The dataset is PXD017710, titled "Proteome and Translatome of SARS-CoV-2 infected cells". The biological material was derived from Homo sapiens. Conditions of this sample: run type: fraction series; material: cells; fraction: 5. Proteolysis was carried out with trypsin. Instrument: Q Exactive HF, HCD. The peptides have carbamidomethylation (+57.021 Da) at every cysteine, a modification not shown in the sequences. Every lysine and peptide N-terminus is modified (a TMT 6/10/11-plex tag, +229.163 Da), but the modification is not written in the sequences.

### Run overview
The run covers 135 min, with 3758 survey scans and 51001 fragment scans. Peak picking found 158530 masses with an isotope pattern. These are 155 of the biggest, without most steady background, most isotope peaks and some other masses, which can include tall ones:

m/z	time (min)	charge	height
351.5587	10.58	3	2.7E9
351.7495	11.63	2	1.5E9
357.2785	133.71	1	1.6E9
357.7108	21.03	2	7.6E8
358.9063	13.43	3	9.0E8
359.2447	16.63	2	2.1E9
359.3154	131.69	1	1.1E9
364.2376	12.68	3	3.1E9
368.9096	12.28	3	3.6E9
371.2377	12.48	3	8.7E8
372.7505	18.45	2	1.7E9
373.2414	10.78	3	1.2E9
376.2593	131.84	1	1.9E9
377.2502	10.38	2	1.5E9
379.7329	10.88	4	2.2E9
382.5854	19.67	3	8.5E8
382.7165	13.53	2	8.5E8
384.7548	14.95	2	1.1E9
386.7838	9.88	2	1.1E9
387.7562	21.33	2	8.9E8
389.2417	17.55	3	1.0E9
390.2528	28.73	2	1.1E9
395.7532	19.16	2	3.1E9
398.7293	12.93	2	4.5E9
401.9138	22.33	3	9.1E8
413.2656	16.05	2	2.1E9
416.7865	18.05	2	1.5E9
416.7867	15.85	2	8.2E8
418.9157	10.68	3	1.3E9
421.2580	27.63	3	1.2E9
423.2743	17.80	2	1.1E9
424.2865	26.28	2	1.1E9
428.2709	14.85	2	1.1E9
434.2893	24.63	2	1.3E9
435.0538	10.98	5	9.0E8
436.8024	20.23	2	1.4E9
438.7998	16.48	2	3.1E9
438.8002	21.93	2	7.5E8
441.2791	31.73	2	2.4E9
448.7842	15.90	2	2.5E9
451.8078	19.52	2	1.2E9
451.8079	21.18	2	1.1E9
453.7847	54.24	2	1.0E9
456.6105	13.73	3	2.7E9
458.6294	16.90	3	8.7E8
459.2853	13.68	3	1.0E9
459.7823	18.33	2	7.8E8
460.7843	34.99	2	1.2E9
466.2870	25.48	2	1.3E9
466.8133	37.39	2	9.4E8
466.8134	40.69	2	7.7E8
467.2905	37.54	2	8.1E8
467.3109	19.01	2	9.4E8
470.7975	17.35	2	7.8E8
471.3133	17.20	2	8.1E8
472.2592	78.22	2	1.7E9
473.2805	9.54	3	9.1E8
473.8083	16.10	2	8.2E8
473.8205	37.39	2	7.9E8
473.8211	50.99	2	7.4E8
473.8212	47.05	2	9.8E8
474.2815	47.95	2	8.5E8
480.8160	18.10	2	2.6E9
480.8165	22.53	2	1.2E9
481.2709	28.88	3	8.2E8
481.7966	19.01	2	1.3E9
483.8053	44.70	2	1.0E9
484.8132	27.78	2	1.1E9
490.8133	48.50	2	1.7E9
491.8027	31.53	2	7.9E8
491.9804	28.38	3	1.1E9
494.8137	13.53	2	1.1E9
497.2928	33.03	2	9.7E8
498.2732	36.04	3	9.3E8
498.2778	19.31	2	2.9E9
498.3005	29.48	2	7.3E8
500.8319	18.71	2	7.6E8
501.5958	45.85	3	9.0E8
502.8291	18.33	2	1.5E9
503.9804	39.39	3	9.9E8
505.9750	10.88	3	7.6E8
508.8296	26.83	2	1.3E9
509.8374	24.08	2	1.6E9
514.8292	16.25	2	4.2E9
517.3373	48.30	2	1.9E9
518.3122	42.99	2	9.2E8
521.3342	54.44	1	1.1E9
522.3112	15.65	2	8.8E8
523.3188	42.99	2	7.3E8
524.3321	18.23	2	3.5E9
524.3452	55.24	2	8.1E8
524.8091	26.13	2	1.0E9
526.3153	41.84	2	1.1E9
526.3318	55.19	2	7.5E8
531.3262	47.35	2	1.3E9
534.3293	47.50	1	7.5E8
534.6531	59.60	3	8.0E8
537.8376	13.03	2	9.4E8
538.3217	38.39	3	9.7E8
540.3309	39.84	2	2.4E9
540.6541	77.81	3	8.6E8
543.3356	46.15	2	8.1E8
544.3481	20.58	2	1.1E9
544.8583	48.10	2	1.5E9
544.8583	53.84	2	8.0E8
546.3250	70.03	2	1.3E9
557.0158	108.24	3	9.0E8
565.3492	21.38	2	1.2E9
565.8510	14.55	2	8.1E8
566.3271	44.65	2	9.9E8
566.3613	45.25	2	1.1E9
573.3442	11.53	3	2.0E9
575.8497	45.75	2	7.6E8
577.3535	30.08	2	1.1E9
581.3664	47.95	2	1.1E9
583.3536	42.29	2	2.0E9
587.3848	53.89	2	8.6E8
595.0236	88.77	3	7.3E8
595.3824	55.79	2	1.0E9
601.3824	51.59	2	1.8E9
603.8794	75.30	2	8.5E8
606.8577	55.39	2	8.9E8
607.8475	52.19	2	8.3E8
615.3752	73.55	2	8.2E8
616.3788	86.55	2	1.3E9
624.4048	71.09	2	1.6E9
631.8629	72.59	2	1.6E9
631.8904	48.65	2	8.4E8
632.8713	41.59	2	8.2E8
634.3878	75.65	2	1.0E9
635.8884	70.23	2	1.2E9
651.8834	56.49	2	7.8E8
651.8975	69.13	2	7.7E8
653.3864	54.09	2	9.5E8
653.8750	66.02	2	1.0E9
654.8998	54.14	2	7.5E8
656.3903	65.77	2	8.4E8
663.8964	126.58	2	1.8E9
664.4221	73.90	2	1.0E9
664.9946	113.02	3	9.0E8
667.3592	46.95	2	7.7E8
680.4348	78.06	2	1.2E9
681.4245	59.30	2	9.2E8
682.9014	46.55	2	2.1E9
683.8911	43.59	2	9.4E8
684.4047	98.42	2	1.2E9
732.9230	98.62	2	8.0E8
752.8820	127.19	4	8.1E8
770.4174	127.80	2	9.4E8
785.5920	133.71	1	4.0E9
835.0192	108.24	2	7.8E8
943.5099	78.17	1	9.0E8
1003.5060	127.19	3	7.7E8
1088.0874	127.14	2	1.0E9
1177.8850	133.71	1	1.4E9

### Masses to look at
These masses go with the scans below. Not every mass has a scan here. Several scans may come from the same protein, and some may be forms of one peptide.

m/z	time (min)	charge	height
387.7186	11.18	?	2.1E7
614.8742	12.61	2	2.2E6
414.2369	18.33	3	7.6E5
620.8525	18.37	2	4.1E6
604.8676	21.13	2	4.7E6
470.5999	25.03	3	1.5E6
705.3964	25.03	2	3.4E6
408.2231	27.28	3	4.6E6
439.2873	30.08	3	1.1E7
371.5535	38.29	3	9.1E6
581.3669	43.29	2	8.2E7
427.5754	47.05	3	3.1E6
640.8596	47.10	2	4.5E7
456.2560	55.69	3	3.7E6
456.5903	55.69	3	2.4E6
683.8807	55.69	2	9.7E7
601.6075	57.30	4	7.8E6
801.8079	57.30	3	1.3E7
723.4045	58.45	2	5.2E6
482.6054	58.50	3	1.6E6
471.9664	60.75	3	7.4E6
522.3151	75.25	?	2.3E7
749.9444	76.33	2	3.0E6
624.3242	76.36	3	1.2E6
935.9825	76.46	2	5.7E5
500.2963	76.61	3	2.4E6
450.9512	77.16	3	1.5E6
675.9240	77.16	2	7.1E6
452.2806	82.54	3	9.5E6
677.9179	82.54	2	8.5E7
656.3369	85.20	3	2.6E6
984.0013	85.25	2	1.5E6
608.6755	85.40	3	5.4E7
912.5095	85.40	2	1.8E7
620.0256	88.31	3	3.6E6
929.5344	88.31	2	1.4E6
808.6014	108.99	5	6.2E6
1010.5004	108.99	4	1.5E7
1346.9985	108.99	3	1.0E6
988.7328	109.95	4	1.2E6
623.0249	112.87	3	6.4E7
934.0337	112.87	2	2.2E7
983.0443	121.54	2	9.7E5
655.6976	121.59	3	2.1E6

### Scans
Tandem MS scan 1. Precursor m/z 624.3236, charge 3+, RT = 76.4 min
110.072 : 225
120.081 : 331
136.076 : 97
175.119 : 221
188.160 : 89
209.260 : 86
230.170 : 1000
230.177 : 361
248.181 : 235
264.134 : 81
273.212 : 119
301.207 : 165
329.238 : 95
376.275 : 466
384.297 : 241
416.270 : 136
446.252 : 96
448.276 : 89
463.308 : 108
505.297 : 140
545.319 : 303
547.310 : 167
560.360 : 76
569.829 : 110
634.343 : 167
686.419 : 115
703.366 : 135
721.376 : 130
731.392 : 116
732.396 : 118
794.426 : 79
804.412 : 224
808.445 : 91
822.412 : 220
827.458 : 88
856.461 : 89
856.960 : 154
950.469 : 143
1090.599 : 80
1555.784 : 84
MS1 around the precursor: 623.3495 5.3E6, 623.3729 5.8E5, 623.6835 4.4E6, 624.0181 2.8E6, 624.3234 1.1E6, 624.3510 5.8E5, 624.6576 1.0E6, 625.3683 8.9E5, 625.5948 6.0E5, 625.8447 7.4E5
Candidate sequences: {"VSMSSTVQGSNIFER": "confident, 99%"}
Source protein: Syndecan-4 (SDC4, P31431)
Matched peaks: 175.119 [y1], 950.469 [y8], 329.238 [b1], 416.270 [b2], 547.310 [b3], 634.343 [b4], 721.376 [b5], 703.366 [b5-18], 804.412 [b6-18], 120.081 [immonium F], 230.170 [cleaved tag]

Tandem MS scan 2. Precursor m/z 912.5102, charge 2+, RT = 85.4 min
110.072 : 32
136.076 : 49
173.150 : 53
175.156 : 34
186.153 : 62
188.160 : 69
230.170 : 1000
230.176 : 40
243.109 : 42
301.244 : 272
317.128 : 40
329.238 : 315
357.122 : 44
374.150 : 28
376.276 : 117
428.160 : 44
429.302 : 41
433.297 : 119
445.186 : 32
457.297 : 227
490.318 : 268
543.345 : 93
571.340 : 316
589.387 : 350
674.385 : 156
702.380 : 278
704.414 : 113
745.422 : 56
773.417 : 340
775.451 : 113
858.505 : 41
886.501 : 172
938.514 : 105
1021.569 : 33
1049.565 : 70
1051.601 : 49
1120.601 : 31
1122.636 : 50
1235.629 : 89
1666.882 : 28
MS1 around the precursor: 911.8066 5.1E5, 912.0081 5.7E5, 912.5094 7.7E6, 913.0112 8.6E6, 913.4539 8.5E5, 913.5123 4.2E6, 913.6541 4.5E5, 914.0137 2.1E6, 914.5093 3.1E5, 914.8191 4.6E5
Candidate sequences: {"VQNMALYADVGGK": "confident, 99%"}
Source protein: Translocon-associated protein subunit delta (SSR4, P51571)
Matched peaks: 376.276 [y1], 433.297 [y2], 490.318 [y3], 589.387 [y4], 704.414 [y5], 775.451 [y6], 938.514 [y7], 1051.601 [y8], 1122.636 [y9], 329.238 [b1], 457.297 [b2], 571.340 [b3], 702.380 [b4], 773.417 [b5], 886.501 [b6], 1049.565 [b7], 1120.601 [b8], 1235.629 [b9], 301.244 [a1], 429.302 [a2], 543.345 [a3], 674.385 [a4], 745.422 [a5], 858.505 [a6], 1021.569 [a7], 243.109 [int(QN)], 317.128 [int(NMA)], 374.150 [int(QNM)], 445.186 [int(QNMA)], 136.076 [immonium Y], 230.170 [cleaved tag]

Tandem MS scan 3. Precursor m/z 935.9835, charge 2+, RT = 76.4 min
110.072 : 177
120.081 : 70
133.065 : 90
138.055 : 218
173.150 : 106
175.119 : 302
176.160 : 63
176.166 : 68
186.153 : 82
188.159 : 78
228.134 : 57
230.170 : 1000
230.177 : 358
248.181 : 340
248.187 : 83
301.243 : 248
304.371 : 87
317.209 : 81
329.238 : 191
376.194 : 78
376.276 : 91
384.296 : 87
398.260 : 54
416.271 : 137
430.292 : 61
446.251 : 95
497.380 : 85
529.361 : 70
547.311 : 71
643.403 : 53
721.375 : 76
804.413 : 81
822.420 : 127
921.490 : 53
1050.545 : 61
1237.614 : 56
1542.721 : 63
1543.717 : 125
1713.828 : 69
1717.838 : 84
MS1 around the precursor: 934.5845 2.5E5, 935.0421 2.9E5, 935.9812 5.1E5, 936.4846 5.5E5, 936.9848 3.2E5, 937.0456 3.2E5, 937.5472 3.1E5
The same neutral mass as scan 1, at another charge and at about the same time. Shared peaks include scan 1's b1, b2, b3, b5 and y1.
Candidate sequences: {"VSMSSTVQGSNIFER": "confident, 98%"}
Source protein: Syndecan-4 (SDC4, P31431)
Matched peaks: 175.119 [y1], 1237.614 [y11], 1542.721 [y14], 329.238 [b1], 416.271 [b2], 547.311 [b3], 721.375 [b5], 822.420 [b6], 921.490 [b7], 398.260 [b2-18], 804.413 [b6-18], 301.243 [a1], 120.081 [immonium F], 230.170 [cleaved tag]

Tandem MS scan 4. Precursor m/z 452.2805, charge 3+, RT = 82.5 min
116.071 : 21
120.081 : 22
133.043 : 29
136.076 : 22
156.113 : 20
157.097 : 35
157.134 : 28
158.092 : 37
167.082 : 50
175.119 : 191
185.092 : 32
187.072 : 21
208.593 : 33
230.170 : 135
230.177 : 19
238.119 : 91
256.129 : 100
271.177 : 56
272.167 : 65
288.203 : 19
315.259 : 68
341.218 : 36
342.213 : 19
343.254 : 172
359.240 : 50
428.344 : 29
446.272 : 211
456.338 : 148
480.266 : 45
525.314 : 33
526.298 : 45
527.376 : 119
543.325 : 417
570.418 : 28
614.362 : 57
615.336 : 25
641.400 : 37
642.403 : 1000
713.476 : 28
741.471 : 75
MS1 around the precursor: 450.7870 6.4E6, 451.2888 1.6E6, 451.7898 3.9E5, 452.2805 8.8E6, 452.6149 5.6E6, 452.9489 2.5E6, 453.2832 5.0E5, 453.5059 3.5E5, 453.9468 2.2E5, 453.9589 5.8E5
Candidate sequences: {"LIADVAPSAIR": "confident, 99%"}
Source protein: Flap endonuclease 1 (FEN1, P39748)
Matched peaks: 175.119 [y1], 288.203 [y2], 359.240 [y3], 446.272 [y4], 543.325 [y5], 272.167 [y5(2+)], 614.362 [y6], 343.254 [b1], 456.338 [b2], 527.376 [b3], 642.403 [b4], 741.471 [b5], 158.092 [y1-17], 271.177 [y2-17], 342.213 [y3-17], 525.314 [y5-18], 526.298 [y5-17], 315.259 [a1], 428.344 [a2], 713.476 [a5], 157.097 [int(PS-28)], 167.082 [int(PS-18)], 185.092 [int(PS)], 187.072 [int(AD)], 238.119 [int(APS-18)], 256.129 [int(APS)], 230.170 [cleaved tag]

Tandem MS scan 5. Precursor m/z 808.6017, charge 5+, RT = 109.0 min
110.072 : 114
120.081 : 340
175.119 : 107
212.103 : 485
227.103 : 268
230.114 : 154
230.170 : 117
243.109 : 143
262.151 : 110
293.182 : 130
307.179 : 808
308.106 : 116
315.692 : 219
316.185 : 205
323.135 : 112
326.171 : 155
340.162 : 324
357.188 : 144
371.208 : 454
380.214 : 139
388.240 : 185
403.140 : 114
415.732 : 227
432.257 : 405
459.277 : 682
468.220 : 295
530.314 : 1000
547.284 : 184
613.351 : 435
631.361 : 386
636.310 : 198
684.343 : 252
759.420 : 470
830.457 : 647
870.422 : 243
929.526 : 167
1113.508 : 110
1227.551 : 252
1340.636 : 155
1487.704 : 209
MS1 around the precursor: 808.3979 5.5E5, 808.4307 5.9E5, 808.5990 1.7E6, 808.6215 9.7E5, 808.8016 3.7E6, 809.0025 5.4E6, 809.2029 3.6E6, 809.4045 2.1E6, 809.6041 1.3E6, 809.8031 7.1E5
Candidate sequences: {"SAAATQAVPAPNQQPEVFCNQIFINNEWHDAVSR": "confident, 99%"}
Source protein: Aldehyde dehydrogenase, mitochondrial (ALDH2, P05091)
Matched peaks: 175.119 [y1], 262.151 [y2], 432.257 [y4], 547.284 [y5], 684.343 [y6], 870.422 [y7], 1113.508 [y9], 1227.551 [y10], 1340.636 [y11], 1487.704 [y12], 388.240 [b2], 459.277 [b3], 530.314 [b4], 631.361 [b5], 759.420 [b6], 830.457 [b7], 929.526 [b8], 613.351 [b5-18], 212.103 [int(PN)], 227.103 [int(PE)], 230.114 [int(TQ)], 243.109 [int(NQ)], 308.106 [int(FC)], 326.171 [int(PEV)], 340.162 [int(PNQ)], 403.140 [int(CNQ)], 468.220 [int(PNQQ)], 636.310 [int(PAPNQQ)], 110.072 [immonium H], 120.081 [immonium F], 230.170 [cleaved tag]

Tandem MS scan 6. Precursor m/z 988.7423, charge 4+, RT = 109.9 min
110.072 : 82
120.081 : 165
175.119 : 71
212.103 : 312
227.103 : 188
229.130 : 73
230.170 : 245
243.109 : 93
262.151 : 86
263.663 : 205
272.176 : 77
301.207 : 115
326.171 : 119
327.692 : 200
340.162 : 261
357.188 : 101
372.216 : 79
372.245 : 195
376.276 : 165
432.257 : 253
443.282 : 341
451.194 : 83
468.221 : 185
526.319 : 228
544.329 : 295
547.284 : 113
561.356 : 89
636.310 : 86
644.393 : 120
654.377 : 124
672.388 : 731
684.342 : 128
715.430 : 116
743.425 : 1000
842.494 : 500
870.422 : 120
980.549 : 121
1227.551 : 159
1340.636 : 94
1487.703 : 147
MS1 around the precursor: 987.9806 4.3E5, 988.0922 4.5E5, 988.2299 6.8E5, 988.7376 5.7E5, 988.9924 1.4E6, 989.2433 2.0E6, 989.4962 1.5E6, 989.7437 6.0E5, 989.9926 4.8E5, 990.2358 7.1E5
Against scan 5, this peptide measures about 87.03 Da lighter. The peaks in common include scan 5's y2, y4, y5, y6, y7, y10, y11 and y12. Moved by the same mass: scan 5's b2 to 301.207 (b1 here), b3 to 372.245 (b2 here), b4 to 443.282 (b3 here), b5 to 544.329 (b4 here), b6 to 672.388 (b5 here).
Candidate sequences: {"AAATQAVPAPNQQPEVFCNQIFINNEWHDAVSR": "confident, 99%"}
Source protein: Aldehyde dehydrogenase, mitochondrial (ALDH2, P05091)
Matched peaks: 175.119 [y1], 262.151 [y2], 432.257 [y4], 547.284 [y5], 684.342 [y6], 870.422 [y7], 1227.551 [y10], 1340.636 [y11], 1487.703 [y12], 301.207 [b1], 372.245 [b2], 443.282 [b3], 544.329 [b4], 672.388 [b5], 743.425 [b6], 842.494 [b7], 526.319 [b4-18], 654.377 [b5-18], 644.393 [a5], 715.430 [a6], 212.103 [int(PN)], 227.103 [int(PE)], 243.109 [int(NQ)], 326.171 [int(PEV)], 340.162 [int(PNQ)], 468.221 [int(PNQQ)], 636.310 [int(PAPNQQ)], 110.072 [immonium H], 120.081 [immonium F], 230.170 [cleaved tag]

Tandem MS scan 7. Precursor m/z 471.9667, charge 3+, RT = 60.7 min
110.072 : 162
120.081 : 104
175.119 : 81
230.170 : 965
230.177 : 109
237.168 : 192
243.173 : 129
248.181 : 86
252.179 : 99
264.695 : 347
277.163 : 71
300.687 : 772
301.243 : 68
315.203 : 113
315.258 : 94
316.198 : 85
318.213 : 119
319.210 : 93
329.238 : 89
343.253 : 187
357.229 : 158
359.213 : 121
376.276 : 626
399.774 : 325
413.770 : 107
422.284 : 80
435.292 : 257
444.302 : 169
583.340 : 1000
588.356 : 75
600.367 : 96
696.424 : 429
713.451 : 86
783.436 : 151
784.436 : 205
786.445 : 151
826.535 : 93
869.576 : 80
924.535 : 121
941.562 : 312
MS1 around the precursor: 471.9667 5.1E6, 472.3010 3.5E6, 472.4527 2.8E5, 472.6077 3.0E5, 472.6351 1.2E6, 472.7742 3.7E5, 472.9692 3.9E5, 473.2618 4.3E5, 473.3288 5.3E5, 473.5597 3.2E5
Candidate sequences: {"VRDLLDPK": "confident, 99%"}
Source protein: Kinesin-like protein KIF13B (KIF13B, Q9NQT8) (or a close relative)
Matched peaks: 376.276 [y1], 237.168 [y2(2+)], 588.356 [y3], 329.238 [b1], 243.173 [b2(2+)], 600.367 [b3], 300.687 [b3(2+)], 713.451 [b4], 357.229 [b4(2+)], 826.535 [b5], 413.770 [b5(2+)], 941.562 [b6], 583.340 [b3-17], 696.424 [b4-17], 924.535 [b6-17], 301.243 [a1], 230.170 [cleaved tag]

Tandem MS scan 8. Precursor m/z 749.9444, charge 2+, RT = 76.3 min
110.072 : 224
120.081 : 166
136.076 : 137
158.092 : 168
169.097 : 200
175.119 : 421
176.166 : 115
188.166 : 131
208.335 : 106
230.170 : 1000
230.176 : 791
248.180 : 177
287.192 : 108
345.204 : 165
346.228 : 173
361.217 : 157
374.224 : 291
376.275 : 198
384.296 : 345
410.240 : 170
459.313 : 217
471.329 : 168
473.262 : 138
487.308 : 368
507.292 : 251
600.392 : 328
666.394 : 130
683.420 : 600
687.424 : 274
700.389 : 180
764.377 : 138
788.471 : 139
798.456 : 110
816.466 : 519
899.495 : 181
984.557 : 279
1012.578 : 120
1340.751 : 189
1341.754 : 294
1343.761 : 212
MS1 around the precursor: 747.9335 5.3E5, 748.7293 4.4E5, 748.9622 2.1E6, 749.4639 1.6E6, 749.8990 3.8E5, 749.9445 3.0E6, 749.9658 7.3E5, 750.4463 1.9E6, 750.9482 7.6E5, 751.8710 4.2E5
Candidate sequences: {"GSLLSEPAIQVR": "confident, 99%"}
Source protein: Kinesin-like protein KIF13B (KIF13B, Q9NQT8)
Matched peaks: 175.119 [y1], 683.420 [y6], 899.495 [y8], 1012.578 [y9], 287.192 [b1], 374.224 [b2], 487.308 [b3], 600.392 [b4], 687.424 [b5], 816.466 [b6], 984.557 [b8], 158.092 [y1-17], 666.394 [y6-17], 798.456 [b6-18], 346.228 [a2], 459.313 [a3], 788.471 [a6], 169.097 [int(PA)], 410.240 [int(PAIQ)], 230.170 [cleaved tag]

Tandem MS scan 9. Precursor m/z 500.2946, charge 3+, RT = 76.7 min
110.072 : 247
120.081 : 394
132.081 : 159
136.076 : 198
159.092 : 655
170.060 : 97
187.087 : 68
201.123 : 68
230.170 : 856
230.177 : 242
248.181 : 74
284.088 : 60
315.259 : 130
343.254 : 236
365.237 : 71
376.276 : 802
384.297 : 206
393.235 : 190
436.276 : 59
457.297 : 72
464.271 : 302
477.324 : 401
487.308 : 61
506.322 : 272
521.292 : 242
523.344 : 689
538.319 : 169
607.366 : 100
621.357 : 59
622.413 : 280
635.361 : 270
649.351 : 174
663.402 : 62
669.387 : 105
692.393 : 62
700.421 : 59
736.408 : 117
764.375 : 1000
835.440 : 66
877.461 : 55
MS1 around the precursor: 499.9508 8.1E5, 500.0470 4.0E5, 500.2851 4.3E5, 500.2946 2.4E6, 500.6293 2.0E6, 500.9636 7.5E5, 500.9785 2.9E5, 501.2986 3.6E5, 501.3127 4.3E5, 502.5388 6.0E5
Candidate sequences: {"YAGQDIVFK": "confident, 99%"}
Source protein: Kinesin-like protein KIF13B (KIF13B, Q9NQT8)
Matched peaks: 376.276 [y1], 523.344 [y2], 622.413 [y3], 393.235 [b1], 464.271 [b2], 521.292 [b3], 649.351 [b4], 764.375 [b5], 877.461 [b6], 506.322 [y2-17], 365.237 [a1], 436.276 [a2], 621.357 [a4], 120.081 [immonium F], 136.076 [immonium Y], 230.170 [cleaved tag]

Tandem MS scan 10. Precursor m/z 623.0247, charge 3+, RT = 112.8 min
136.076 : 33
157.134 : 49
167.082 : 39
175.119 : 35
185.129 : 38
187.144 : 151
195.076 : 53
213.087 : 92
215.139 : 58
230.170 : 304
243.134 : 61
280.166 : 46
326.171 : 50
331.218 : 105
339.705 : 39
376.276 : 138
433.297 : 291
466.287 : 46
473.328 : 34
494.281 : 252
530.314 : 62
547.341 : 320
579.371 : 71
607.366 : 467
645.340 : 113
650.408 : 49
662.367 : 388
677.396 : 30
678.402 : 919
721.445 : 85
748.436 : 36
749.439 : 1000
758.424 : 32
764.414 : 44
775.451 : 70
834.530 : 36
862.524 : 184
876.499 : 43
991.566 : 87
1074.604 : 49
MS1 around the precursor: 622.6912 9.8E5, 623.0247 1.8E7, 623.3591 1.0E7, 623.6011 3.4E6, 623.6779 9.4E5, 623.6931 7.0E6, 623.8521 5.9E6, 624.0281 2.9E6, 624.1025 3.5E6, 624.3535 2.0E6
Candidate sequences: {"TYLAALETLDNGK": "confident, 99%"}
Source protein: Aldehyde dehydrogenase, mitochondrial (ALDH2, P05091)
Matched peaks: 376.276 [y1], 433.297 [y2], 547.341 [y3], 662.367 [y4], 775.451 [y5], 876.499 [y6], 331.218 [b1], 494.281 [b2], 607.366 [b3], 678.402 [b4], 749.439 [b5], 862.524 [b6], 991.566 [b7], 530.314 [y3-17], 645.340 [y4-17], 758.424 [y5-17], 1074.604 [b8-18], 466.287 [a2], 579.371 [a3], 650.408 [a4], 721.445 [a5], 834.530 [a6], 157.134 [int(LA-28)], 185.129 [int(LA)], 187.144 [int(TL-28)], 215.139 [int(TL)], 243.134 [int(LE)], 136.076 [immonium Y], 230.170 [cleaved tag]

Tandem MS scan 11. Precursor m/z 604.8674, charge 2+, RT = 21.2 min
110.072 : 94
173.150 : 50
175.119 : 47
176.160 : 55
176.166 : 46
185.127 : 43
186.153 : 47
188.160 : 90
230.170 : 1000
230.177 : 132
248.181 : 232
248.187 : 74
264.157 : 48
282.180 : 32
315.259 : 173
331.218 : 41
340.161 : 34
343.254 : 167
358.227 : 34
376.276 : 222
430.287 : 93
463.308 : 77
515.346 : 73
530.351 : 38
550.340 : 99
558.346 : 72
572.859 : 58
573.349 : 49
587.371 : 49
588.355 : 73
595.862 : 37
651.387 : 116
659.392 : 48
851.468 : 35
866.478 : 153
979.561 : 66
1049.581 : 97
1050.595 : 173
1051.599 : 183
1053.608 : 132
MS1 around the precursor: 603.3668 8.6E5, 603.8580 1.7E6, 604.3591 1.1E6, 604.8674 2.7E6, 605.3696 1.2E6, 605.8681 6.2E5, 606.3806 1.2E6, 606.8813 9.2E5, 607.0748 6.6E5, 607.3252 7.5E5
Candidate sequences: {"LSQTSSK": "fairly confident, 95%"}
Source protein: Transforming acidic coiled-coil-containing protein 1 (TACC1, O75410) (or a close relative)
Matched peaks: 376.276 [y1], 463.308 [y2], 550.340 [y3], 651.387 [y4], 866.478 [y6], 343.254 [b1], 430.287 [b2], 558.346 [b3], 659.392 [b4], 315.259 [a1], 530.351 [a3], 595.862 [parent-18(2+)], 230.170 [cleaved tag]

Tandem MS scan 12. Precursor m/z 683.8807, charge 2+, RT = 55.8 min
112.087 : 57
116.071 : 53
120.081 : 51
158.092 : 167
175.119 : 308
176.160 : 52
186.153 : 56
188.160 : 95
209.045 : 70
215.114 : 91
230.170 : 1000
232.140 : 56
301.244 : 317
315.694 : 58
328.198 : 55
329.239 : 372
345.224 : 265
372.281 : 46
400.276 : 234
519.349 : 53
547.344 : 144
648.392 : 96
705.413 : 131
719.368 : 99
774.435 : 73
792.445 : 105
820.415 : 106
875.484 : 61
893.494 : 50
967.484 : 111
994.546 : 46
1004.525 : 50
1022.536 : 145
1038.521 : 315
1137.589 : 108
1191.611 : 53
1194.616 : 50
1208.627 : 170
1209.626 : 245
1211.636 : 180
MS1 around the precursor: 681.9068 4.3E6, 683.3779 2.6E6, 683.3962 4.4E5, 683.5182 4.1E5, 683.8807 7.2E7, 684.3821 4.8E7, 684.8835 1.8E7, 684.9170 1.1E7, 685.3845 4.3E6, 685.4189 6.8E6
Candidate sequences: {"VAFTGSTEIGR": "confident, 99%"}
Source protein: Aldehyde dehydrogenase, mitochondrial (ALDH2, P05091)
Matched peaks: 175.119 [y1], 232.140 [y2], 345.224 [y3], 719.368 [y7], 820.415 [y8], 967.484 [y9], 1038.521 [y10], 329.239 [b1], 400.276 [b2], 547.344 [b3], 648.392 [b4], 705.413 [b5], 792.445 [b6], 893.494 [b7], 1022.536 [b8], 158.092 [y1-17], 215.114 [y2-17], 328.198 [y3-17], 774.435 [b6-18], 875.484 [b7-18], 1004.525 [b8-18], 301.244 [a1], 372.281 [a2], 519.349 [a3], 994.546 [a8], 112.087 [immonium R-17], 120.081 [immonium F], 230.170 [cleaved tag]

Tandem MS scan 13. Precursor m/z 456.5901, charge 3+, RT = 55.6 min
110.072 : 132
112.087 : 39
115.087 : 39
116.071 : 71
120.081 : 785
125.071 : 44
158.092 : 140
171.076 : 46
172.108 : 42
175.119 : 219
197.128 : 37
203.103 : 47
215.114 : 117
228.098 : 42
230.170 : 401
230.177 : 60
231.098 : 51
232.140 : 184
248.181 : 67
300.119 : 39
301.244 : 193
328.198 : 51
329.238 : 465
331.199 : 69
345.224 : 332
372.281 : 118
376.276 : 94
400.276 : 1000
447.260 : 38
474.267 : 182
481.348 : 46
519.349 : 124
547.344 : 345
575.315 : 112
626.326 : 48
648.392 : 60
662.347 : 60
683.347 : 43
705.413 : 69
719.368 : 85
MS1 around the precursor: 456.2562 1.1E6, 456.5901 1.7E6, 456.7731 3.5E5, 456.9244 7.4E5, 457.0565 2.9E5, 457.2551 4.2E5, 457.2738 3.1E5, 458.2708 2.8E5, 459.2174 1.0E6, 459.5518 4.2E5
Candidate sequences: {"VAFTGSTEIGR isolated at M+1": "confident, 99%"}
Source protein: Aldehyde dehydrogenase, mitochondrial (ALDH2, P05091)
Matched peaks: 175.119 [y1], 232.140 [y2], 345.224 [y3], 474.267 [y4], 575.315 [y5], 662.347 [y6], 719.368 [y7], 329.238 [b1], 400.276 [b2], 547.344 [b3], 648.392 [b4], 705.413 [b5], 158.092 [y1-17], 215.114 [y2-17], 328.198 [y3-17], 301.244 [a1], 372.281 [a2], 519.349 [a3], 203.103 [int(TE-28)], 231.098 [int(TE)], 112.087 [immonium R-17], 120.081 [immonium F], 230.170 [cleaved tag]

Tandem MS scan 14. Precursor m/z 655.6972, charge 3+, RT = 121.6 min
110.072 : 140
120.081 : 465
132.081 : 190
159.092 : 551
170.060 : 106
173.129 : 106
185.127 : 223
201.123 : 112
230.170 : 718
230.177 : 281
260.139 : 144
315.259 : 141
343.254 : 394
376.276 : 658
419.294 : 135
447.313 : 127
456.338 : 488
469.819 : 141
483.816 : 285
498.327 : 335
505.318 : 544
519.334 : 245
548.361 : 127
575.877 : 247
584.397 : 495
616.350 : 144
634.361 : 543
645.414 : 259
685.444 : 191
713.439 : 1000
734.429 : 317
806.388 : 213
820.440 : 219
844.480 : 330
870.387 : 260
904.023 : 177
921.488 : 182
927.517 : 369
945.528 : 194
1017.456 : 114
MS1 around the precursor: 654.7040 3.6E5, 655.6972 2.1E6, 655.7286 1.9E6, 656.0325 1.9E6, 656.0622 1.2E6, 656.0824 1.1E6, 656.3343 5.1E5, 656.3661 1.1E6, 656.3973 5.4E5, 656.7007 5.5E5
Candidate sequences: {"LIQEMTVTWEEK": "confident, 99%"}
Source protein: Kinesin-like protein KIF13B (KIF13B, Q9NQT8)
Matched peaks: 376.276 [y1], 505.318 [y2], 634.361 [y3], 820.440 [y4], 921.488 [y5], 343.254 [b1], 456.338 [b2], 584.397 [b3], 713.439 [b4], 844.480 [b5], 945.528 [b6], 616.350 [y3-18], 927.517 [b6-18], 315.259 [a1], 685.444 [a4], 173.129 [int(TV-28)], 201.123 [int(TV)], 159.092 [immonium W], 230.170 [cleaved tag]

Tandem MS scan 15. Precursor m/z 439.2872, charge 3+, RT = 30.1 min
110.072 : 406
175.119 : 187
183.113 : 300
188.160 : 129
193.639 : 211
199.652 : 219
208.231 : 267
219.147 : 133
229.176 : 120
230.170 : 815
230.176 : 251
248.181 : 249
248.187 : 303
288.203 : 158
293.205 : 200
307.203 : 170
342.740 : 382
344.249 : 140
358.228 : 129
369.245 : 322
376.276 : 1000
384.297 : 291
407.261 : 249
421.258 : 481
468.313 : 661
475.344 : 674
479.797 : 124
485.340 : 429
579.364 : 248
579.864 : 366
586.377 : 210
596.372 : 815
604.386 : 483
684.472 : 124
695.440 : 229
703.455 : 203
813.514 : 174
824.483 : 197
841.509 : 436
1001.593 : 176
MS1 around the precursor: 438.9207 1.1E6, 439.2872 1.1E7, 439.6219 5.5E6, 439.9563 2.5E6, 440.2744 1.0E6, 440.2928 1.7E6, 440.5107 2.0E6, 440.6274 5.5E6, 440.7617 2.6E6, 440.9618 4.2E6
Candidate sequences: {"RVQVEVK": "confident, 99%"}
Source protein: Kinesin-like protein KIF13B (KIF13B, Q9NQT8)
Matched peaks: 376.276 [y1], 475.344 [y2], 604.386 [y3], 703.455 [y4], 193.639 [b1(2+)], 485.340 [b2], 307.203 [b3(2+)], 841.509 [b5], 421.258 [b5(2+)], 586.377 [y3-18], 468.313 [b2-17], 596.372 [b3-17], 695.440 [b4-17], 824.483 [b5-17], 813.514 [a5], 230.170 [cleaved tag]

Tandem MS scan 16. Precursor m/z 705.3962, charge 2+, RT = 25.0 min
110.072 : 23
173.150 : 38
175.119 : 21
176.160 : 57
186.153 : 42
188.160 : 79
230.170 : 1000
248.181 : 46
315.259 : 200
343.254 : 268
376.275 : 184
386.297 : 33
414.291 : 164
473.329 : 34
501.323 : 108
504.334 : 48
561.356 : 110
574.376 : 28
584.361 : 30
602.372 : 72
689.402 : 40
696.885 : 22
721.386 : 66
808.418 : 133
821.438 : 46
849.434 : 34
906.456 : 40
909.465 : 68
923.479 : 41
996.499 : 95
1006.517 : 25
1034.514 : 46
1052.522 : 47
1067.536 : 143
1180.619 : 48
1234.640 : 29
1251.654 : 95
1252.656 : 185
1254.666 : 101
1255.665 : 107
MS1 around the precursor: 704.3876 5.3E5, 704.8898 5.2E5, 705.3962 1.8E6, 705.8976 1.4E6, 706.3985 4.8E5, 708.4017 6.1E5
Candidate sequences: {"LASTSCGQK": "confident, 99%"}
Source protein: Transforming acidic coiled-coil-containing protein 1 (TACC1, O75410)
Matched peaks: 376.275 [y1], 504.334 [y2], 561.356 [y3], 721.386 [y4], 808.418 [y5], 909.465 [y6], 996.499 [y7], 1067.536 [y8], 343.254 [b1], 414.291 [b2], 501.323 [b3], 602.372 [b4], 689.402 [b5], 849.434 [b6], 906.456 [b7], 1034.514 [b8], 584.361 [b4-18], 315.259 [a1], 386.297 [a2], 473.329 [a3], 574.376 [a4], 821.438 [a6], 1006.517 [a8], 696.885 [parent-17(2+)], 230.170 [cleaved tag]

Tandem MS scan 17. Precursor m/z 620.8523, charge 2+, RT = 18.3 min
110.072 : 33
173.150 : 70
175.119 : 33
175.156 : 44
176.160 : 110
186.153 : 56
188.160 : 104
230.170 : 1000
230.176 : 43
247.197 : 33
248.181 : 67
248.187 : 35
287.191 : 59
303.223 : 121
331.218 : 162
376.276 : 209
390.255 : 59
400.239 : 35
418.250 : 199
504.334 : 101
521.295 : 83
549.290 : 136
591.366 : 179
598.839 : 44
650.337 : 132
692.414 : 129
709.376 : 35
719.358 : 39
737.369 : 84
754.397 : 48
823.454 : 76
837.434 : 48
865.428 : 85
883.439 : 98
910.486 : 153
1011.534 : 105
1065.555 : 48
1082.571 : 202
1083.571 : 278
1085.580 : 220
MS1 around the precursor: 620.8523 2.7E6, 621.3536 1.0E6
Candidate sequences: {"TSMTSQK": "confident, 99%"}
Source protein: Transforming acidic coiled-coil-containing protein 1 (TACC1, O75410)
Matched peaks: 376.276 [y1], 504.334 [y2], 591.366 [y3], 692.414 [y4], 823.454 [y5], 910.486 [y6], 331.218 [b1], 418.250 [b2], 549.290 [b3], 650.337 [b4], 737.369 [b5], 865.428 [b6], 400.239 [b2-18], 719.358 [b5-18], 303.223 [a1], 390.255 [a2], 521.295 [a3], 709.376 [a5], 837.434 [a6], 230.170 [cleaved tag]

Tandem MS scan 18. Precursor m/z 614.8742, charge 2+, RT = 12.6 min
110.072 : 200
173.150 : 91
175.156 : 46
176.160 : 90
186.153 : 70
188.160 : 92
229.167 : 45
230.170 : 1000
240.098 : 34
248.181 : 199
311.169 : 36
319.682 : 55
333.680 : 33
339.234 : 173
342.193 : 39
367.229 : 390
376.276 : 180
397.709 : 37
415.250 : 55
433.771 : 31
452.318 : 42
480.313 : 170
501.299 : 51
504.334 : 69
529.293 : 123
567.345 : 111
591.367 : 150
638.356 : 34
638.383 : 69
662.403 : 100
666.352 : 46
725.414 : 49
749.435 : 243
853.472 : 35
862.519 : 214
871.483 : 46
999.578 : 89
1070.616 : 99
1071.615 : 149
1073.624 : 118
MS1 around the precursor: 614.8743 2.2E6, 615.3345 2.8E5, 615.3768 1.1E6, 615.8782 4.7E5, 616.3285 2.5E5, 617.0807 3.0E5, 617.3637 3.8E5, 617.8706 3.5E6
Candidate sequences: {"HLSASQK": "confident, 99%"}
Source protein: Cytochrome c oxidase subunit 4 isoform 1, mitochondrial (COX4I1, P13073)
Matched peaks: 376.276 [y1], 504.334 [y2], 591.367 [y3], 662.403 [y4], 749.435 [y5], 862.519 [y6], 367.229 [b1], 480.313 [b2], 567.345 [b3], 638.383 [b4], 725.414 [b5], 853.472 [b6], 339.234 [a1], 452.318 [a2], 110.072 [immonium H], 230.170 [cleaved tag]

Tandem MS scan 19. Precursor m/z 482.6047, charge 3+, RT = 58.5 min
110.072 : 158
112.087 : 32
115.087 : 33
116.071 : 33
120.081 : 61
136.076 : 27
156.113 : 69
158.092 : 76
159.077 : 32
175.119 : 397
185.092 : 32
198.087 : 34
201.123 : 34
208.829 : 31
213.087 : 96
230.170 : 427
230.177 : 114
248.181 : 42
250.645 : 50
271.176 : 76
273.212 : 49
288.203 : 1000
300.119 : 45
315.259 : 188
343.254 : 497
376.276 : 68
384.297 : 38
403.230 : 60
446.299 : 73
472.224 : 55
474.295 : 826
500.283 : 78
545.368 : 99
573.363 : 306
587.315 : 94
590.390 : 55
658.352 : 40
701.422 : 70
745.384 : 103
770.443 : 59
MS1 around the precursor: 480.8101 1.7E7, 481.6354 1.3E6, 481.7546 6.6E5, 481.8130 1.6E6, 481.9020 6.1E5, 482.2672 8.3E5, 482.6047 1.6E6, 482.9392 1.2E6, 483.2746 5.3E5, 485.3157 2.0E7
Candidate sequences: {"IMVQSASPDIR": "confident, 99%"}
Source protein: Kinesin-like protein KIF13B (KIF13B, Q9NQT8)
Matched peaks: 175.119 [y1], 288.203 [y2], 403.230 [y3], 500.283 [y4], 250.645 [y4(2+)], 587.315 [y5], 658.352 [y6], 745.384 [y7], 343.254 [b1], 474.295 [b2], 573.363 [b3], 701.422 [b4], 158.092 [y1-17], 271.176 [y2-17], 770.443 [b5-18], 315.259 [a1], 446.299 [a2], 545.368 [a3], 159.077 [int(SA)], 185.092 [int(SP)], 213.087 [int(PD)], 300.119 [int(SPD)], 112.087 [immonium R-17], 230.170 [cleaved tag]

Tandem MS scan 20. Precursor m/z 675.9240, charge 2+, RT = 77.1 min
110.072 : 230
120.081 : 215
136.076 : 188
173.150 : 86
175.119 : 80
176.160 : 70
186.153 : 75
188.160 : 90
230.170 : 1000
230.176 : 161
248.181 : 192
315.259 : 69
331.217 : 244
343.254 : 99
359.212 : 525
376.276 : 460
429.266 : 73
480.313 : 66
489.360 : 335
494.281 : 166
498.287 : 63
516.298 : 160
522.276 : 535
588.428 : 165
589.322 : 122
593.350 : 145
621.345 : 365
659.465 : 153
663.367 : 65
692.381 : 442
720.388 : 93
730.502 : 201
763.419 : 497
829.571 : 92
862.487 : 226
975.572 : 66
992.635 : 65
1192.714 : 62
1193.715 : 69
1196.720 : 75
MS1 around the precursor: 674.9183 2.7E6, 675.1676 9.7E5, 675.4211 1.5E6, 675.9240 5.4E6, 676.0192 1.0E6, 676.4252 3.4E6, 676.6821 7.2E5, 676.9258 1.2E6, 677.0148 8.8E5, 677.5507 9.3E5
Candidate sequences: {"EYVAAVLK": "confident, 99%"}
Source protein: Vacuolar protein sorting-associated protein 11 homolog (VPS11, Q9H270)
Matched peaks: 376.276 [y1], 489.360 [y2], 588.428 [y3], 659.465 [y4], 730.502 [y5], 829.571 [y6], 992.635 [y7], 359.212 [b1], 522.276 [b2], 621.345 [b3], 692.381 [b4], 763.419 [b5], 862.487 [b6], 975.572 [b7], 331.217 [a1], 494.281 [a2], 593.350 [a3], 136.076 [immonium Y], 230.170 [cleaved tag]

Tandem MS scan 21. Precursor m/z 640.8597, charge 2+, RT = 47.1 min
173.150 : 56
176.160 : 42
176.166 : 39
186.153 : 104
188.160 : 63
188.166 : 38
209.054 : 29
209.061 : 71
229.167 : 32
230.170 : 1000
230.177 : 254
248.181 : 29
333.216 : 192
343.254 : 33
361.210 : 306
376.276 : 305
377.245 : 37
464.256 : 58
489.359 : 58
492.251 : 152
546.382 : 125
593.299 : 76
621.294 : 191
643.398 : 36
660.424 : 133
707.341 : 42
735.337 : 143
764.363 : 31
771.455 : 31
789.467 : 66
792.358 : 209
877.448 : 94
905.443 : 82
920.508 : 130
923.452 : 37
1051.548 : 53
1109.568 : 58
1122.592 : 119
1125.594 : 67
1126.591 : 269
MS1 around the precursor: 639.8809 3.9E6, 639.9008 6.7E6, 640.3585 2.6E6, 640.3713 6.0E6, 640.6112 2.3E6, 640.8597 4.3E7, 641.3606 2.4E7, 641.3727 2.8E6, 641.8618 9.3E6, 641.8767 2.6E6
Candidate sequences: {"MMENGIK": "confident, 99%"}
Source protein: Flap endonuclease 1 (FEN1, P39748)
Matched peaks: 376.276 [y1], 489.359 [y2], 546.382 [y3], 660.424 [y4], 789.467 [y5], 920.508 [y6], 361.210 [b1], 492.251 [b2], 621.294 [b3], 735.337 [b4], 792.358 [b5], 905.443 [b6], 643.398 [y4-17], 771.455 [y5-18], 333.216 [a1], 464.256 [a2], 593.299 [a3], 707.341 [a4], 764.363 [a5], 877.448 [a6], 230.170 [cleaved tag]

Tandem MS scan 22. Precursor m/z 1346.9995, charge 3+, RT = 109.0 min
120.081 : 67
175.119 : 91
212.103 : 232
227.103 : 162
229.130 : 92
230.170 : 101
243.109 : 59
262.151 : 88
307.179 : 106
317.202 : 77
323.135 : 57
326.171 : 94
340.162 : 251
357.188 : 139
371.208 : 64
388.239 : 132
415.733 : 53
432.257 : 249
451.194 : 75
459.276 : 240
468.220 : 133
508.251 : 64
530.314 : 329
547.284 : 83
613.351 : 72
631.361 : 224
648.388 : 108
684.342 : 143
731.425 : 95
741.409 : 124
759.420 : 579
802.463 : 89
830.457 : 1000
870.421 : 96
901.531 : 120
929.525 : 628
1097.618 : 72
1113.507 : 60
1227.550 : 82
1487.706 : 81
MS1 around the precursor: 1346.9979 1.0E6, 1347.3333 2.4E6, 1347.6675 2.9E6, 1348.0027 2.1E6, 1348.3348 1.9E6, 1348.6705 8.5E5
The same neutral mass as scan 5, in a different charge state and at about the same time. The peaks in common include that scan's y2, y4, y5, y6, y7, y9, y10 and y12.
Candidate sequences: {"SAAATQAVPAPNQQPEVFCNQIFINNEWHDAVSR": "confident, 99%"}
Source protein: Aldehyde dehydrogenase, mitochondrial (ALDH2, P05091)
Matched peaks: 175.119 [y1], 262.151 [y2], 432.257 [y4], 547.284 [y5], 684.342 [y6], 870.421 [y7], 1113.507 [y9], 1227.550 [y10], 1487.706 [y12], 317.202 [b1], 388.239 [b2], 459.276 [b3], 530.314 [b4], 631.361 [b5], 759.420 [b6], 830.457 [b7], 929.525 [b8], 1097.618 [b10], 613.351 [b5-18], 741.409 [b6-18], 731.425 [a6], 802.463 [a7], 901.531 [a8], 212.103 [int(PN)], 227.103 [int(PE)], 243.109 [int(NQ)], 326.171 [int(PEV)], 340.162 [int(PNQ)], 468.220 [int(PNQQ)], 508.251 [int(PAPNQ)], 120.081 [immonium F], 230.170 [cleaved tag]

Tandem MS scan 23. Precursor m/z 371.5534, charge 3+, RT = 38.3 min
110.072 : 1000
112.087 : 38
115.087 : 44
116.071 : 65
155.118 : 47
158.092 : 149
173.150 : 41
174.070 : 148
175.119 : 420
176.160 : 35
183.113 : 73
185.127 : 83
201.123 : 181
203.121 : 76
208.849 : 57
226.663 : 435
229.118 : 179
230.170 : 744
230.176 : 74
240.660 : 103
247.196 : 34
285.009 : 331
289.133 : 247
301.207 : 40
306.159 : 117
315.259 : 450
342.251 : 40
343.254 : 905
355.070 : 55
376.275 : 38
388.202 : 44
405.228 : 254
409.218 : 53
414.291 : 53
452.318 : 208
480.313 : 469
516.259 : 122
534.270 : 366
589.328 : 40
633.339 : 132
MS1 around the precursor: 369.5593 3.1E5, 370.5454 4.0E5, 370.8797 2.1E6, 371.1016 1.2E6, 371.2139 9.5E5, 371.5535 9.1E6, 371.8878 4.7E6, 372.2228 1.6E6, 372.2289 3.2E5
Candidate sequences: {"LHVEVMR": "confident, 99%"}
Source protein: Kinesin-like protein KIF13B (KIF13B, Q9NQT8) (or a close relative)
Matched peaks: 175.119 [y1], 306.159 [y2], 405.228 [y3], 534.270 [y4], 633.339 [y5], 343.254 [b1], 480.313 [b2], 240.660 [b2(2+)], 158.092 [y1-17], 289.133 [y2-17], 388.202 [y3-17], 516.259 [y4-18], 315.259 [a1], 452.318 [a2], 201.123 [int(VE-28)], 229.118 [int(VE)], 110.072 [immonium H], 112.087 [immonium R-17], 230.170 [cleaved tag]

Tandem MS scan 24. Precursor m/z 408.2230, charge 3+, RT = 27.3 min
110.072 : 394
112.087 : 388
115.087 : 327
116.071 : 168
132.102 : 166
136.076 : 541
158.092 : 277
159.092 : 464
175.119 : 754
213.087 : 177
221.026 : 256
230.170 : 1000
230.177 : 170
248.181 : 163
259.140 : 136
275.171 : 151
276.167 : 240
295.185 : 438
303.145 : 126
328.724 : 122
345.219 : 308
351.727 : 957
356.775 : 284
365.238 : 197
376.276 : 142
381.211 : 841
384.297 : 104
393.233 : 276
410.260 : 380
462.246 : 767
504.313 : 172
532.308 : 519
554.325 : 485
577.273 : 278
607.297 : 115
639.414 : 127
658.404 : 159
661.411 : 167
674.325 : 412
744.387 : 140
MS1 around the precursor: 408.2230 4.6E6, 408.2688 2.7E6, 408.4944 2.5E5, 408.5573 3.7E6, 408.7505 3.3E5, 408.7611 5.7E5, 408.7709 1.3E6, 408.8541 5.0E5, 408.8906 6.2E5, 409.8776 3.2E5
Candidate sequences: {"YRPDWTR": "confident, 99%"}
Source protein: DNA repair protein XRCC1 (XRCC1, P18887)
Matched peaks: 175.119 [y1], 276.167 [y2], 462.246 [y3], 577.273 [y4], 674.325 [y5], 393.233 [b1], 275.171 [b2(2+)], 381.211 [b4(2+)], 158.092 [y1-17], 259.140 [y2-17], 532.308 [b2-17], 744.387 [b4-17], 365.238 [a1], 213.087 [int(PD)], 112.087 [immonium R-17], 136.076 [immonium Y], 159.092 [immonium W], 230.170 [cleaved tag]

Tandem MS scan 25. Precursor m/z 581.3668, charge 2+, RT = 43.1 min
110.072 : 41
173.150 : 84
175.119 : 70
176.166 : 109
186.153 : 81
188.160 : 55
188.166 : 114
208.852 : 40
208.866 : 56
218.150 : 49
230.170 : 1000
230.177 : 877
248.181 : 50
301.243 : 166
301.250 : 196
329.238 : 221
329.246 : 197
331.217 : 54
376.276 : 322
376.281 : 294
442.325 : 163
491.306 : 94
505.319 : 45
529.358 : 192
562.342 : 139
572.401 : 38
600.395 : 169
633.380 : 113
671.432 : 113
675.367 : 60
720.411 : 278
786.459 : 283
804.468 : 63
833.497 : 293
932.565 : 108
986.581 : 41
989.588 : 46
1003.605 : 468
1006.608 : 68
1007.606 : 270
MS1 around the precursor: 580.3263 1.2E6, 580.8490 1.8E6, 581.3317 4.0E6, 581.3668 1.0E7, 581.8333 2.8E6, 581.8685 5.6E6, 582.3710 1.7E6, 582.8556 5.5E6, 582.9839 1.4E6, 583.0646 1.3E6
Candidate sequences: {"VLSAADK": "confident, 99%"}
Source protein: Hemoglobin subunit alpha (HBA, P01966, Bos taurus) (or a close relative), a common contaminant
Matched peaks: 376.276 [y1], 491.306 [y2], 562.342 [y3], 633.380 [y4], 720.411 [y5], 833.497 [y6], 329.238 [b1], 442.325 [b2], 529.358 [b3], 600.395 [b4], 671.432 [b5], 786.459 [b6], 301.243 [a1], 572.401 [a4], 230.170 [cleaved tag]

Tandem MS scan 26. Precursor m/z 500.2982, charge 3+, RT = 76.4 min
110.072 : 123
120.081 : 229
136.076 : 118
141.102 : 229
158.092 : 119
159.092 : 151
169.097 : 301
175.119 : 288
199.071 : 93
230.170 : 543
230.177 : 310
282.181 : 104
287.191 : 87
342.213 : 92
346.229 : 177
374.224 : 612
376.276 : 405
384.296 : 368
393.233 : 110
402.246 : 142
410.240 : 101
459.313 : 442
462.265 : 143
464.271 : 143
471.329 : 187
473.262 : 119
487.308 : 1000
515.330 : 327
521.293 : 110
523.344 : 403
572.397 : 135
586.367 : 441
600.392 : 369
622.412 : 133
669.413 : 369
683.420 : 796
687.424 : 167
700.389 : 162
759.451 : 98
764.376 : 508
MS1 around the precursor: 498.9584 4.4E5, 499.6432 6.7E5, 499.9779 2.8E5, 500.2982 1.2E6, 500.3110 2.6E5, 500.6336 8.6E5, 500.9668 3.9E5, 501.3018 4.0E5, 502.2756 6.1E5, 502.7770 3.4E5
The same neutral mass as scan 8, in a different charge state and at about the same time. Shared peaks include that scan's b1, b2, b3, b4, b5, y1 and y6.
Candidate sequences: {"GSLLSEPAIQVR": "confident, 99%"}
Source protein: Kinesin-like protein KIF13B (KIF13B, Q9NQT8)
Matched peaks: 175.119 [y1], 402.246 [y3], 515.330 [y4], 586.367 [y5], 683.420 [y6], 342.213 [y6(2+)], 287.191 [b1], 374.224 [b2], 487.308 [b3], 600.392 [b4], 687.424 [b5], 158.092 [y1-17], 669.413 [b5-18], 346.229 [a2], 459.313 [a3], 572.397 [a4], 141.102 [int(PA-28)], 169.097 [int(PA)], 282.181 [int(PAI)], 410.240 [int(PAIQ)], 230.170 [cleaved tag]

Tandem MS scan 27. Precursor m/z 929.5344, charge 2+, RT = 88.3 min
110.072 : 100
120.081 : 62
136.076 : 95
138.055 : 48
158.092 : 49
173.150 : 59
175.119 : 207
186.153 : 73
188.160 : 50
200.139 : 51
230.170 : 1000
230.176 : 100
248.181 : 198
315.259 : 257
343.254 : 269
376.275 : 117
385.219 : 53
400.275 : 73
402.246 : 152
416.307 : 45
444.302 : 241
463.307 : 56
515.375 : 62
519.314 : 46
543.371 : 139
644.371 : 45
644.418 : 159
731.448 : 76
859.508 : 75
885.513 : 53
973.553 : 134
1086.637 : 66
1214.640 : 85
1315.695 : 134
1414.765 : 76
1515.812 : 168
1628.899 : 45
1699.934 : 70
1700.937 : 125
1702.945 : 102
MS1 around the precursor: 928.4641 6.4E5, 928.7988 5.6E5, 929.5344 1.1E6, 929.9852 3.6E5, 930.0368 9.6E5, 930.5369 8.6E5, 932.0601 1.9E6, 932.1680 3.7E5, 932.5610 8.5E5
Candidate sequences: {"LTVTSQNLQLENLR": "confident, 99%"}
Source protein: HLA class II histocompatibility antigen gamma chain (CD74, P04233)
Matched peaks: 175.119 [y1], 402.246 [y3], 644.371 [y5], 885.513 [y7], 1214.640 [y10], 1315.695 [y11], 1414.765 [y12], 1515.812 [y13], 343.254 [b1], 444.302 [b2], 543.371 [b3], 644.418 [b4], 731.448 [b5], 859.508 [b6], 973.553 [b7], 1086.637 [b8], 158.092 [y1-17], 385.219 [y3-17], 315.259 [a1], 416.307 [a2], 515.375 [a3], 230.170 [cleaved tag]

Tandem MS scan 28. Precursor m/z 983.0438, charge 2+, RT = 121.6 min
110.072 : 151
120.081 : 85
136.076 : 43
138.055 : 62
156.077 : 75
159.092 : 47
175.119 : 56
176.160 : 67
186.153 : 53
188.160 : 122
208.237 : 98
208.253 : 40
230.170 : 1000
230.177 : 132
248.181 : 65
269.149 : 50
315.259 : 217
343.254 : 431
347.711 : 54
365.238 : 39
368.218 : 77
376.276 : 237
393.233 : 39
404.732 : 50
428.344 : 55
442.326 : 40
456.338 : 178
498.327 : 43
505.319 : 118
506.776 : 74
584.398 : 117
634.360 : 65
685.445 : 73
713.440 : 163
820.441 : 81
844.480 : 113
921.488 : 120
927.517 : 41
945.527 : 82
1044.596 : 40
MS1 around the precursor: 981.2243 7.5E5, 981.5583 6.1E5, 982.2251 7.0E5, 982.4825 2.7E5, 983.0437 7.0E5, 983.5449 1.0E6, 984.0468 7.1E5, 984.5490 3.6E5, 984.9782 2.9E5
The same neutral mass as scan 14, at another charge and at about the same time. Recurring here: that scan's b4, b5, b6, y1, y2, y3, y4 and y5.
Candidate sequences: {"LIQEMTVTWEEK": "confident, 99%"}
Source protein: Kinesin-like protein KIF13B (KIF13B, Q9NQT8)
Matched peaks: 376.276 [y1], 505.319 [y2], 634.360 [y3], 820.441 [y4], 921.488 [y5], 343.254 [b1], 456.338 [b2], 584.398 [b3], 713.440 [b4], 844.480 [b5], 945.527 [b6], 1044.596 [b7], 927.517 [b6-18], 315.259 [a1], 428.344 [a2], 685.445 [a4], 159.092 [immonium W], 230.170 [cleaved tag]

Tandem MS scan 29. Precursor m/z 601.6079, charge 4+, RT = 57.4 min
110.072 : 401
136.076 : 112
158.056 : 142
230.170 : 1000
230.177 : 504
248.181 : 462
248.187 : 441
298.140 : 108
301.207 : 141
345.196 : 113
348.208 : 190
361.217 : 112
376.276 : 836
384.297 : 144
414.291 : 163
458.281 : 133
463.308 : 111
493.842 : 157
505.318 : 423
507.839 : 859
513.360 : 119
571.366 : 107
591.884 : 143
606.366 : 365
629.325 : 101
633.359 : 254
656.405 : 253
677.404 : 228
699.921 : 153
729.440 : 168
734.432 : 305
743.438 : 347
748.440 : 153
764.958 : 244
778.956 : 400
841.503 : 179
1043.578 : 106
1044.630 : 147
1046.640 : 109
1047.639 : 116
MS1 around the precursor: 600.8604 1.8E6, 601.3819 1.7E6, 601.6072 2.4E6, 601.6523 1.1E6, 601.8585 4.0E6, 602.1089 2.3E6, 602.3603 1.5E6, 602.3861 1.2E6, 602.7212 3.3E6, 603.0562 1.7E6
Candidate sequences: {"ALVSGKPAESSAVAATEK": "confident, 99%"}
Source protein: NADH dehydrogenase [ubiquinone] 1 alpha subcomplex subunit 7 (NDUFA7, O95182)
Matched peaks: 376.276 [y1], 505.318 [y2], 606.366 [y3], 677.404 [y4], 748.440 [y5], 301.207 [b1], 414.291 [b2], 513.360 [b3], 507.839 [b6(2+)], 591.884 [b8(2+)], 656.405 [b9(2+)], 699.921 [b10(2+)], 743.438 [b11(2+)], 778.956 [b12(2+)], 734.432 [b11-18(2+)], 298.140 [int(PAE)], 230.170 [cleaved tag]

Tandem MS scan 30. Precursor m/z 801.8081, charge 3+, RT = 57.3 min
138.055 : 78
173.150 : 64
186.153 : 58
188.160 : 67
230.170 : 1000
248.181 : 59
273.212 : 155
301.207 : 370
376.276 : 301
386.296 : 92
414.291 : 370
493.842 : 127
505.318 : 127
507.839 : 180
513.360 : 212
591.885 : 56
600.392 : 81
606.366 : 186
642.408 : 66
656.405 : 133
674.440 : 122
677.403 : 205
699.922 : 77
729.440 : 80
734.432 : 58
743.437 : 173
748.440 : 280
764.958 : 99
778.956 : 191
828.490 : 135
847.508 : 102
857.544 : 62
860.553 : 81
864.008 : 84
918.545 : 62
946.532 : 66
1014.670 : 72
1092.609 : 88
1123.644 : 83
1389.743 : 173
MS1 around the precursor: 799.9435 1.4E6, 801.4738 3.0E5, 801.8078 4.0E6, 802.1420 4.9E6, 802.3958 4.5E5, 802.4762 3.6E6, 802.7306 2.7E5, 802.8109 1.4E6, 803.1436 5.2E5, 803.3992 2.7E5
The same neutral mass as scan 29, at another charge and at about the same time. Recurring here: that scan's b10(2+), b11(2+), b12(2+), y1, y2, y3, y4 and y5.
Candidate sequences: {"ALVSGKPAESSAVAATEK": "confident, 99%"}
Source protein: NADH dehydrogenase [ubiquinone] 1 alpha subcomplex subunit 7 (NDUFA7, O95182)
Matched peaks: 376.276 [y1], 505.318 [y2], 606.366 [y3], 677.403 [y4], 748.440 [y5], 847.508 [y6], 918.545 [y7], 1092.609 [y9], 1389.743 [y12], 301.207 [b1], 414.291 [b2], 513.360 [b3], 600.392 [b4], 1014.670 [b6], 507.839 [b6(2+)], 591.885 [b8(2+)], 656.405 [b9(2+)], 699.922 [b10(2+)], 743.437 [b11(2+)], 778.956 [b12(2+)], 828.490 [b13(2+)], 864.008 [b14(2+)], 734.432 [b11-18(2+)], 273.212 [a1], 386.296 [a2], 230.170 [cleaved tag]

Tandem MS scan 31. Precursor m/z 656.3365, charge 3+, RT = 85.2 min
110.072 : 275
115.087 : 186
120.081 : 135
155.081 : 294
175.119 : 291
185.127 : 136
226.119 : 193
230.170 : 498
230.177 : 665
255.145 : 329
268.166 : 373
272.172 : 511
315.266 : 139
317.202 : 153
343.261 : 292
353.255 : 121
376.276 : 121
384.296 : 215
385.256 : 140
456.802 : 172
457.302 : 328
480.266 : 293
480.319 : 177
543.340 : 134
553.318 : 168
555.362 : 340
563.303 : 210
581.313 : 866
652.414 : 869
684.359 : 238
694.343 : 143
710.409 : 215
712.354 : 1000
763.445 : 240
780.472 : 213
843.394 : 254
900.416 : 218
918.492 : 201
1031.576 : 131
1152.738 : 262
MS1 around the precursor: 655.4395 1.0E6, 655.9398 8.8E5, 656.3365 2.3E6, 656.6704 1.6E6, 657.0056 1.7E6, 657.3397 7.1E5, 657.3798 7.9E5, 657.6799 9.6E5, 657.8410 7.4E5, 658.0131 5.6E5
Candidate sequences: {"SYTMMGTADQPGLIPR": "confident, 99%"}
Source protein: Kinesin-like protein KIF13B (KIF13B, Q9NQT8)
Matched peaks: 175.119 [y1], 272.172 [y2], 385.256 [y3], 555.362 [y5], 652.414 [y6], 780.472 [y7], 317.202 [b1], 480.266 [b2], 581.313 [b3], 712.354 [b4], 843.394 [b5], 900.416 [b6], 255.145 [y2-17], 763.445 [y7-17], 563.303 [b3-18], 694.343 [b4-18], 553.318 [a3], 684.359 [a4], 155.081 [int(PG)], 226.119 [int(QP)], 268.166 [int(PGL)], 230.170 [cleaved tag]

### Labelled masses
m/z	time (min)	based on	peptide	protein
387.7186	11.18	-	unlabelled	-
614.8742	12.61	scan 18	HLSASQK	COX4I1
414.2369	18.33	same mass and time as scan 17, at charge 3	TSMTSQK	TACC1
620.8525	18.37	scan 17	TSMTSQK	TACC1
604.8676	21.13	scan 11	LSQTSSK	TACC1 (or a close relative)
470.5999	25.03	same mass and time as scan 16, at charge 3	LASTSCGQK	TACC1
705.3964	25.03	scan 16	LASTSCGQK	TACC1
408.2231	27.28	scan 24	YRPDWTR	XRCC1
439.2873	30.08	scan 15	RVQVEVK	KIF13B
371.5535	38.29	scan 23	LHVEVMR	KIF13B (or a close relative)
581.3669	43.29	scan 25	VLSAADK	HBA of Bos taurus (or a close relative), a contaminant
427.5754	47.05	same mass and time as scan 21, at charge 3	MMENGIK	FEN1
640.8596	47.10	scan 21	MMENGIK	FEN1
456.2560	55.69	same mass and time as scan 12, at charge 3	VAFTGSTEIGR	ALDH2
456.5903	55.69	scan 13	VAFTGSTEIGR isolated at M+1	ALDH2
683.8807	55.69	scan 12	VAFTGSTEIGR	ALDH2
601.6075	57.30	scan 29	ALVSGKPAESSAVAATEK	NDUFA7
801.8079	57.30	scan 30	ALVSGKPAESSAVAATEK	NDUFA7
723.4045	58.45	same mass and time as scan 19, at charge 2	IMVQSASPDIR	KIF13B
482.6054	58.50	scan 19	IMVQSASPDIR	KIF13B
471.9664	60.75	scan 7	VRDLLDPK	KIF13B (or a close relative)
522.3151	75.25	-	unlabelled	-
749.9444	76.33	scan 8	GSLLSEPAIQVR	KIF13B
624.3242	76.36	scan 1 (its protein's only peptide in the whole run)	VSMSSTVQGSNIFER	SDC4 (rests on one peptide)
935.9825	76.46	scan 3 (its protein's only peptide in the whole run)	VSMSSTVQGSNIFER	SDC4 (rests on one peptide)
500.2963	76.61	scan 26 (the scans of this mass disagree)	GSLLSEPAIQVR	KIF13B
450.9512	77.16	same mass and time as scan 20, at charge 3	EYVAAVLK	VPS11
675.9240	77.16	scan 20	EYVAAVLK	VPS11
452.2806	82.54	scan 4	LIADVAPSAIR	FEN1
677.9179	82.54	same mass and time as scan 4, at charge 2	LIADVAPSAIR	FEN1
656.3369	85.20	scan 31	SYTMMGTADQPGLIPR	KIF13B
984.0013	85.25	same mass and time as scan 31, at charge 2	SYTMMGTADQPGLIPR	KIF13B
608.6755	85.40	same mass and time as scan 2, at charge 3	VQNMALYADVGGK	SSR4
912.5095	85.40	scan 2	VQNMALYADVGGK	SSR4
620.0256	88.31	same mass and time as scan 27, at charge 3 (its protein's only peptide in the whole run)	LTVTSQNLQLENLR	CD74 (rests on one peptide)
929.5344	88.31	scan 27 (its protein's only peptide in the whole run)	LTVTSQNLQLENLR	CD74 (rests on one peptide)
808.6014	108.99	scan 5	SAAATQAVPAPNQQPEVFCNQIFINNEWHDAVSR	ALDH2
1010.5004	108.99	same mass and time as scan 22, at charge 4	SAAATQAVPAPNQQPEVFCNQIFINNEWHDAVSR	ALDH2
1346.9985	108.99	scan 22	SAAATQAVPAPNQQPEVFCNQIFINNEWHDAVSR	ALDH2
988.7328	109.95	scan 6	AAATQAVPAPNQQPEVFCNQIFINNEWHDAVSR	ALDH2
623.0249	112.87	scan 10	TYLAALETLDNGK	ALDH2
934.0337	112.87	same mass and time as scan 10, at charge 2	TYLAALETLDNGK	ALDH2
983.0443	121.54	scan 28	LIQEMTVTWEEK	KIF13B
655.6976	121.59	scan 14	LIQEMTVTWEEK	KIF13B

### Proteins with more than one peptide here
- Scans 4 and 21: 2 peptides of Flap endonuclease 1 (FEN1, P39748). These scans cover residues 9-19 and 74-80 of its 380 residues.
- Scans 5, 6, 10, 12, 13 and 22: 4 peptides of Aldehyde dehydrogenase, mitochondrial (ALDH2, P05091). These scans cover residues 18-51, 117-129 and 258-268 of its 517 residues.
- Scans 7, 8, 9, 14, 15, 19, 23, 26, 28 and 31: 8 peptides of Kinesin-like protein KIF13B (KIF13B, Q9NQT8). These scans cover residues 73-81, 110-125, 158-165, 403-414, 731-742, 833-839, 1030-1036 and 1491-1501 of its 1826 residues. 2 of the peptides could also come from a close relative.
- Scans 11, 16 and 17: 3 peptides of Transforming acidic coiled-coil-containing protein 1 (TACC1, O75410). These scans cover residues 377-383, 509-517 and 659-665 of its 805 residues. 1 of the peptides could also come from a close relative.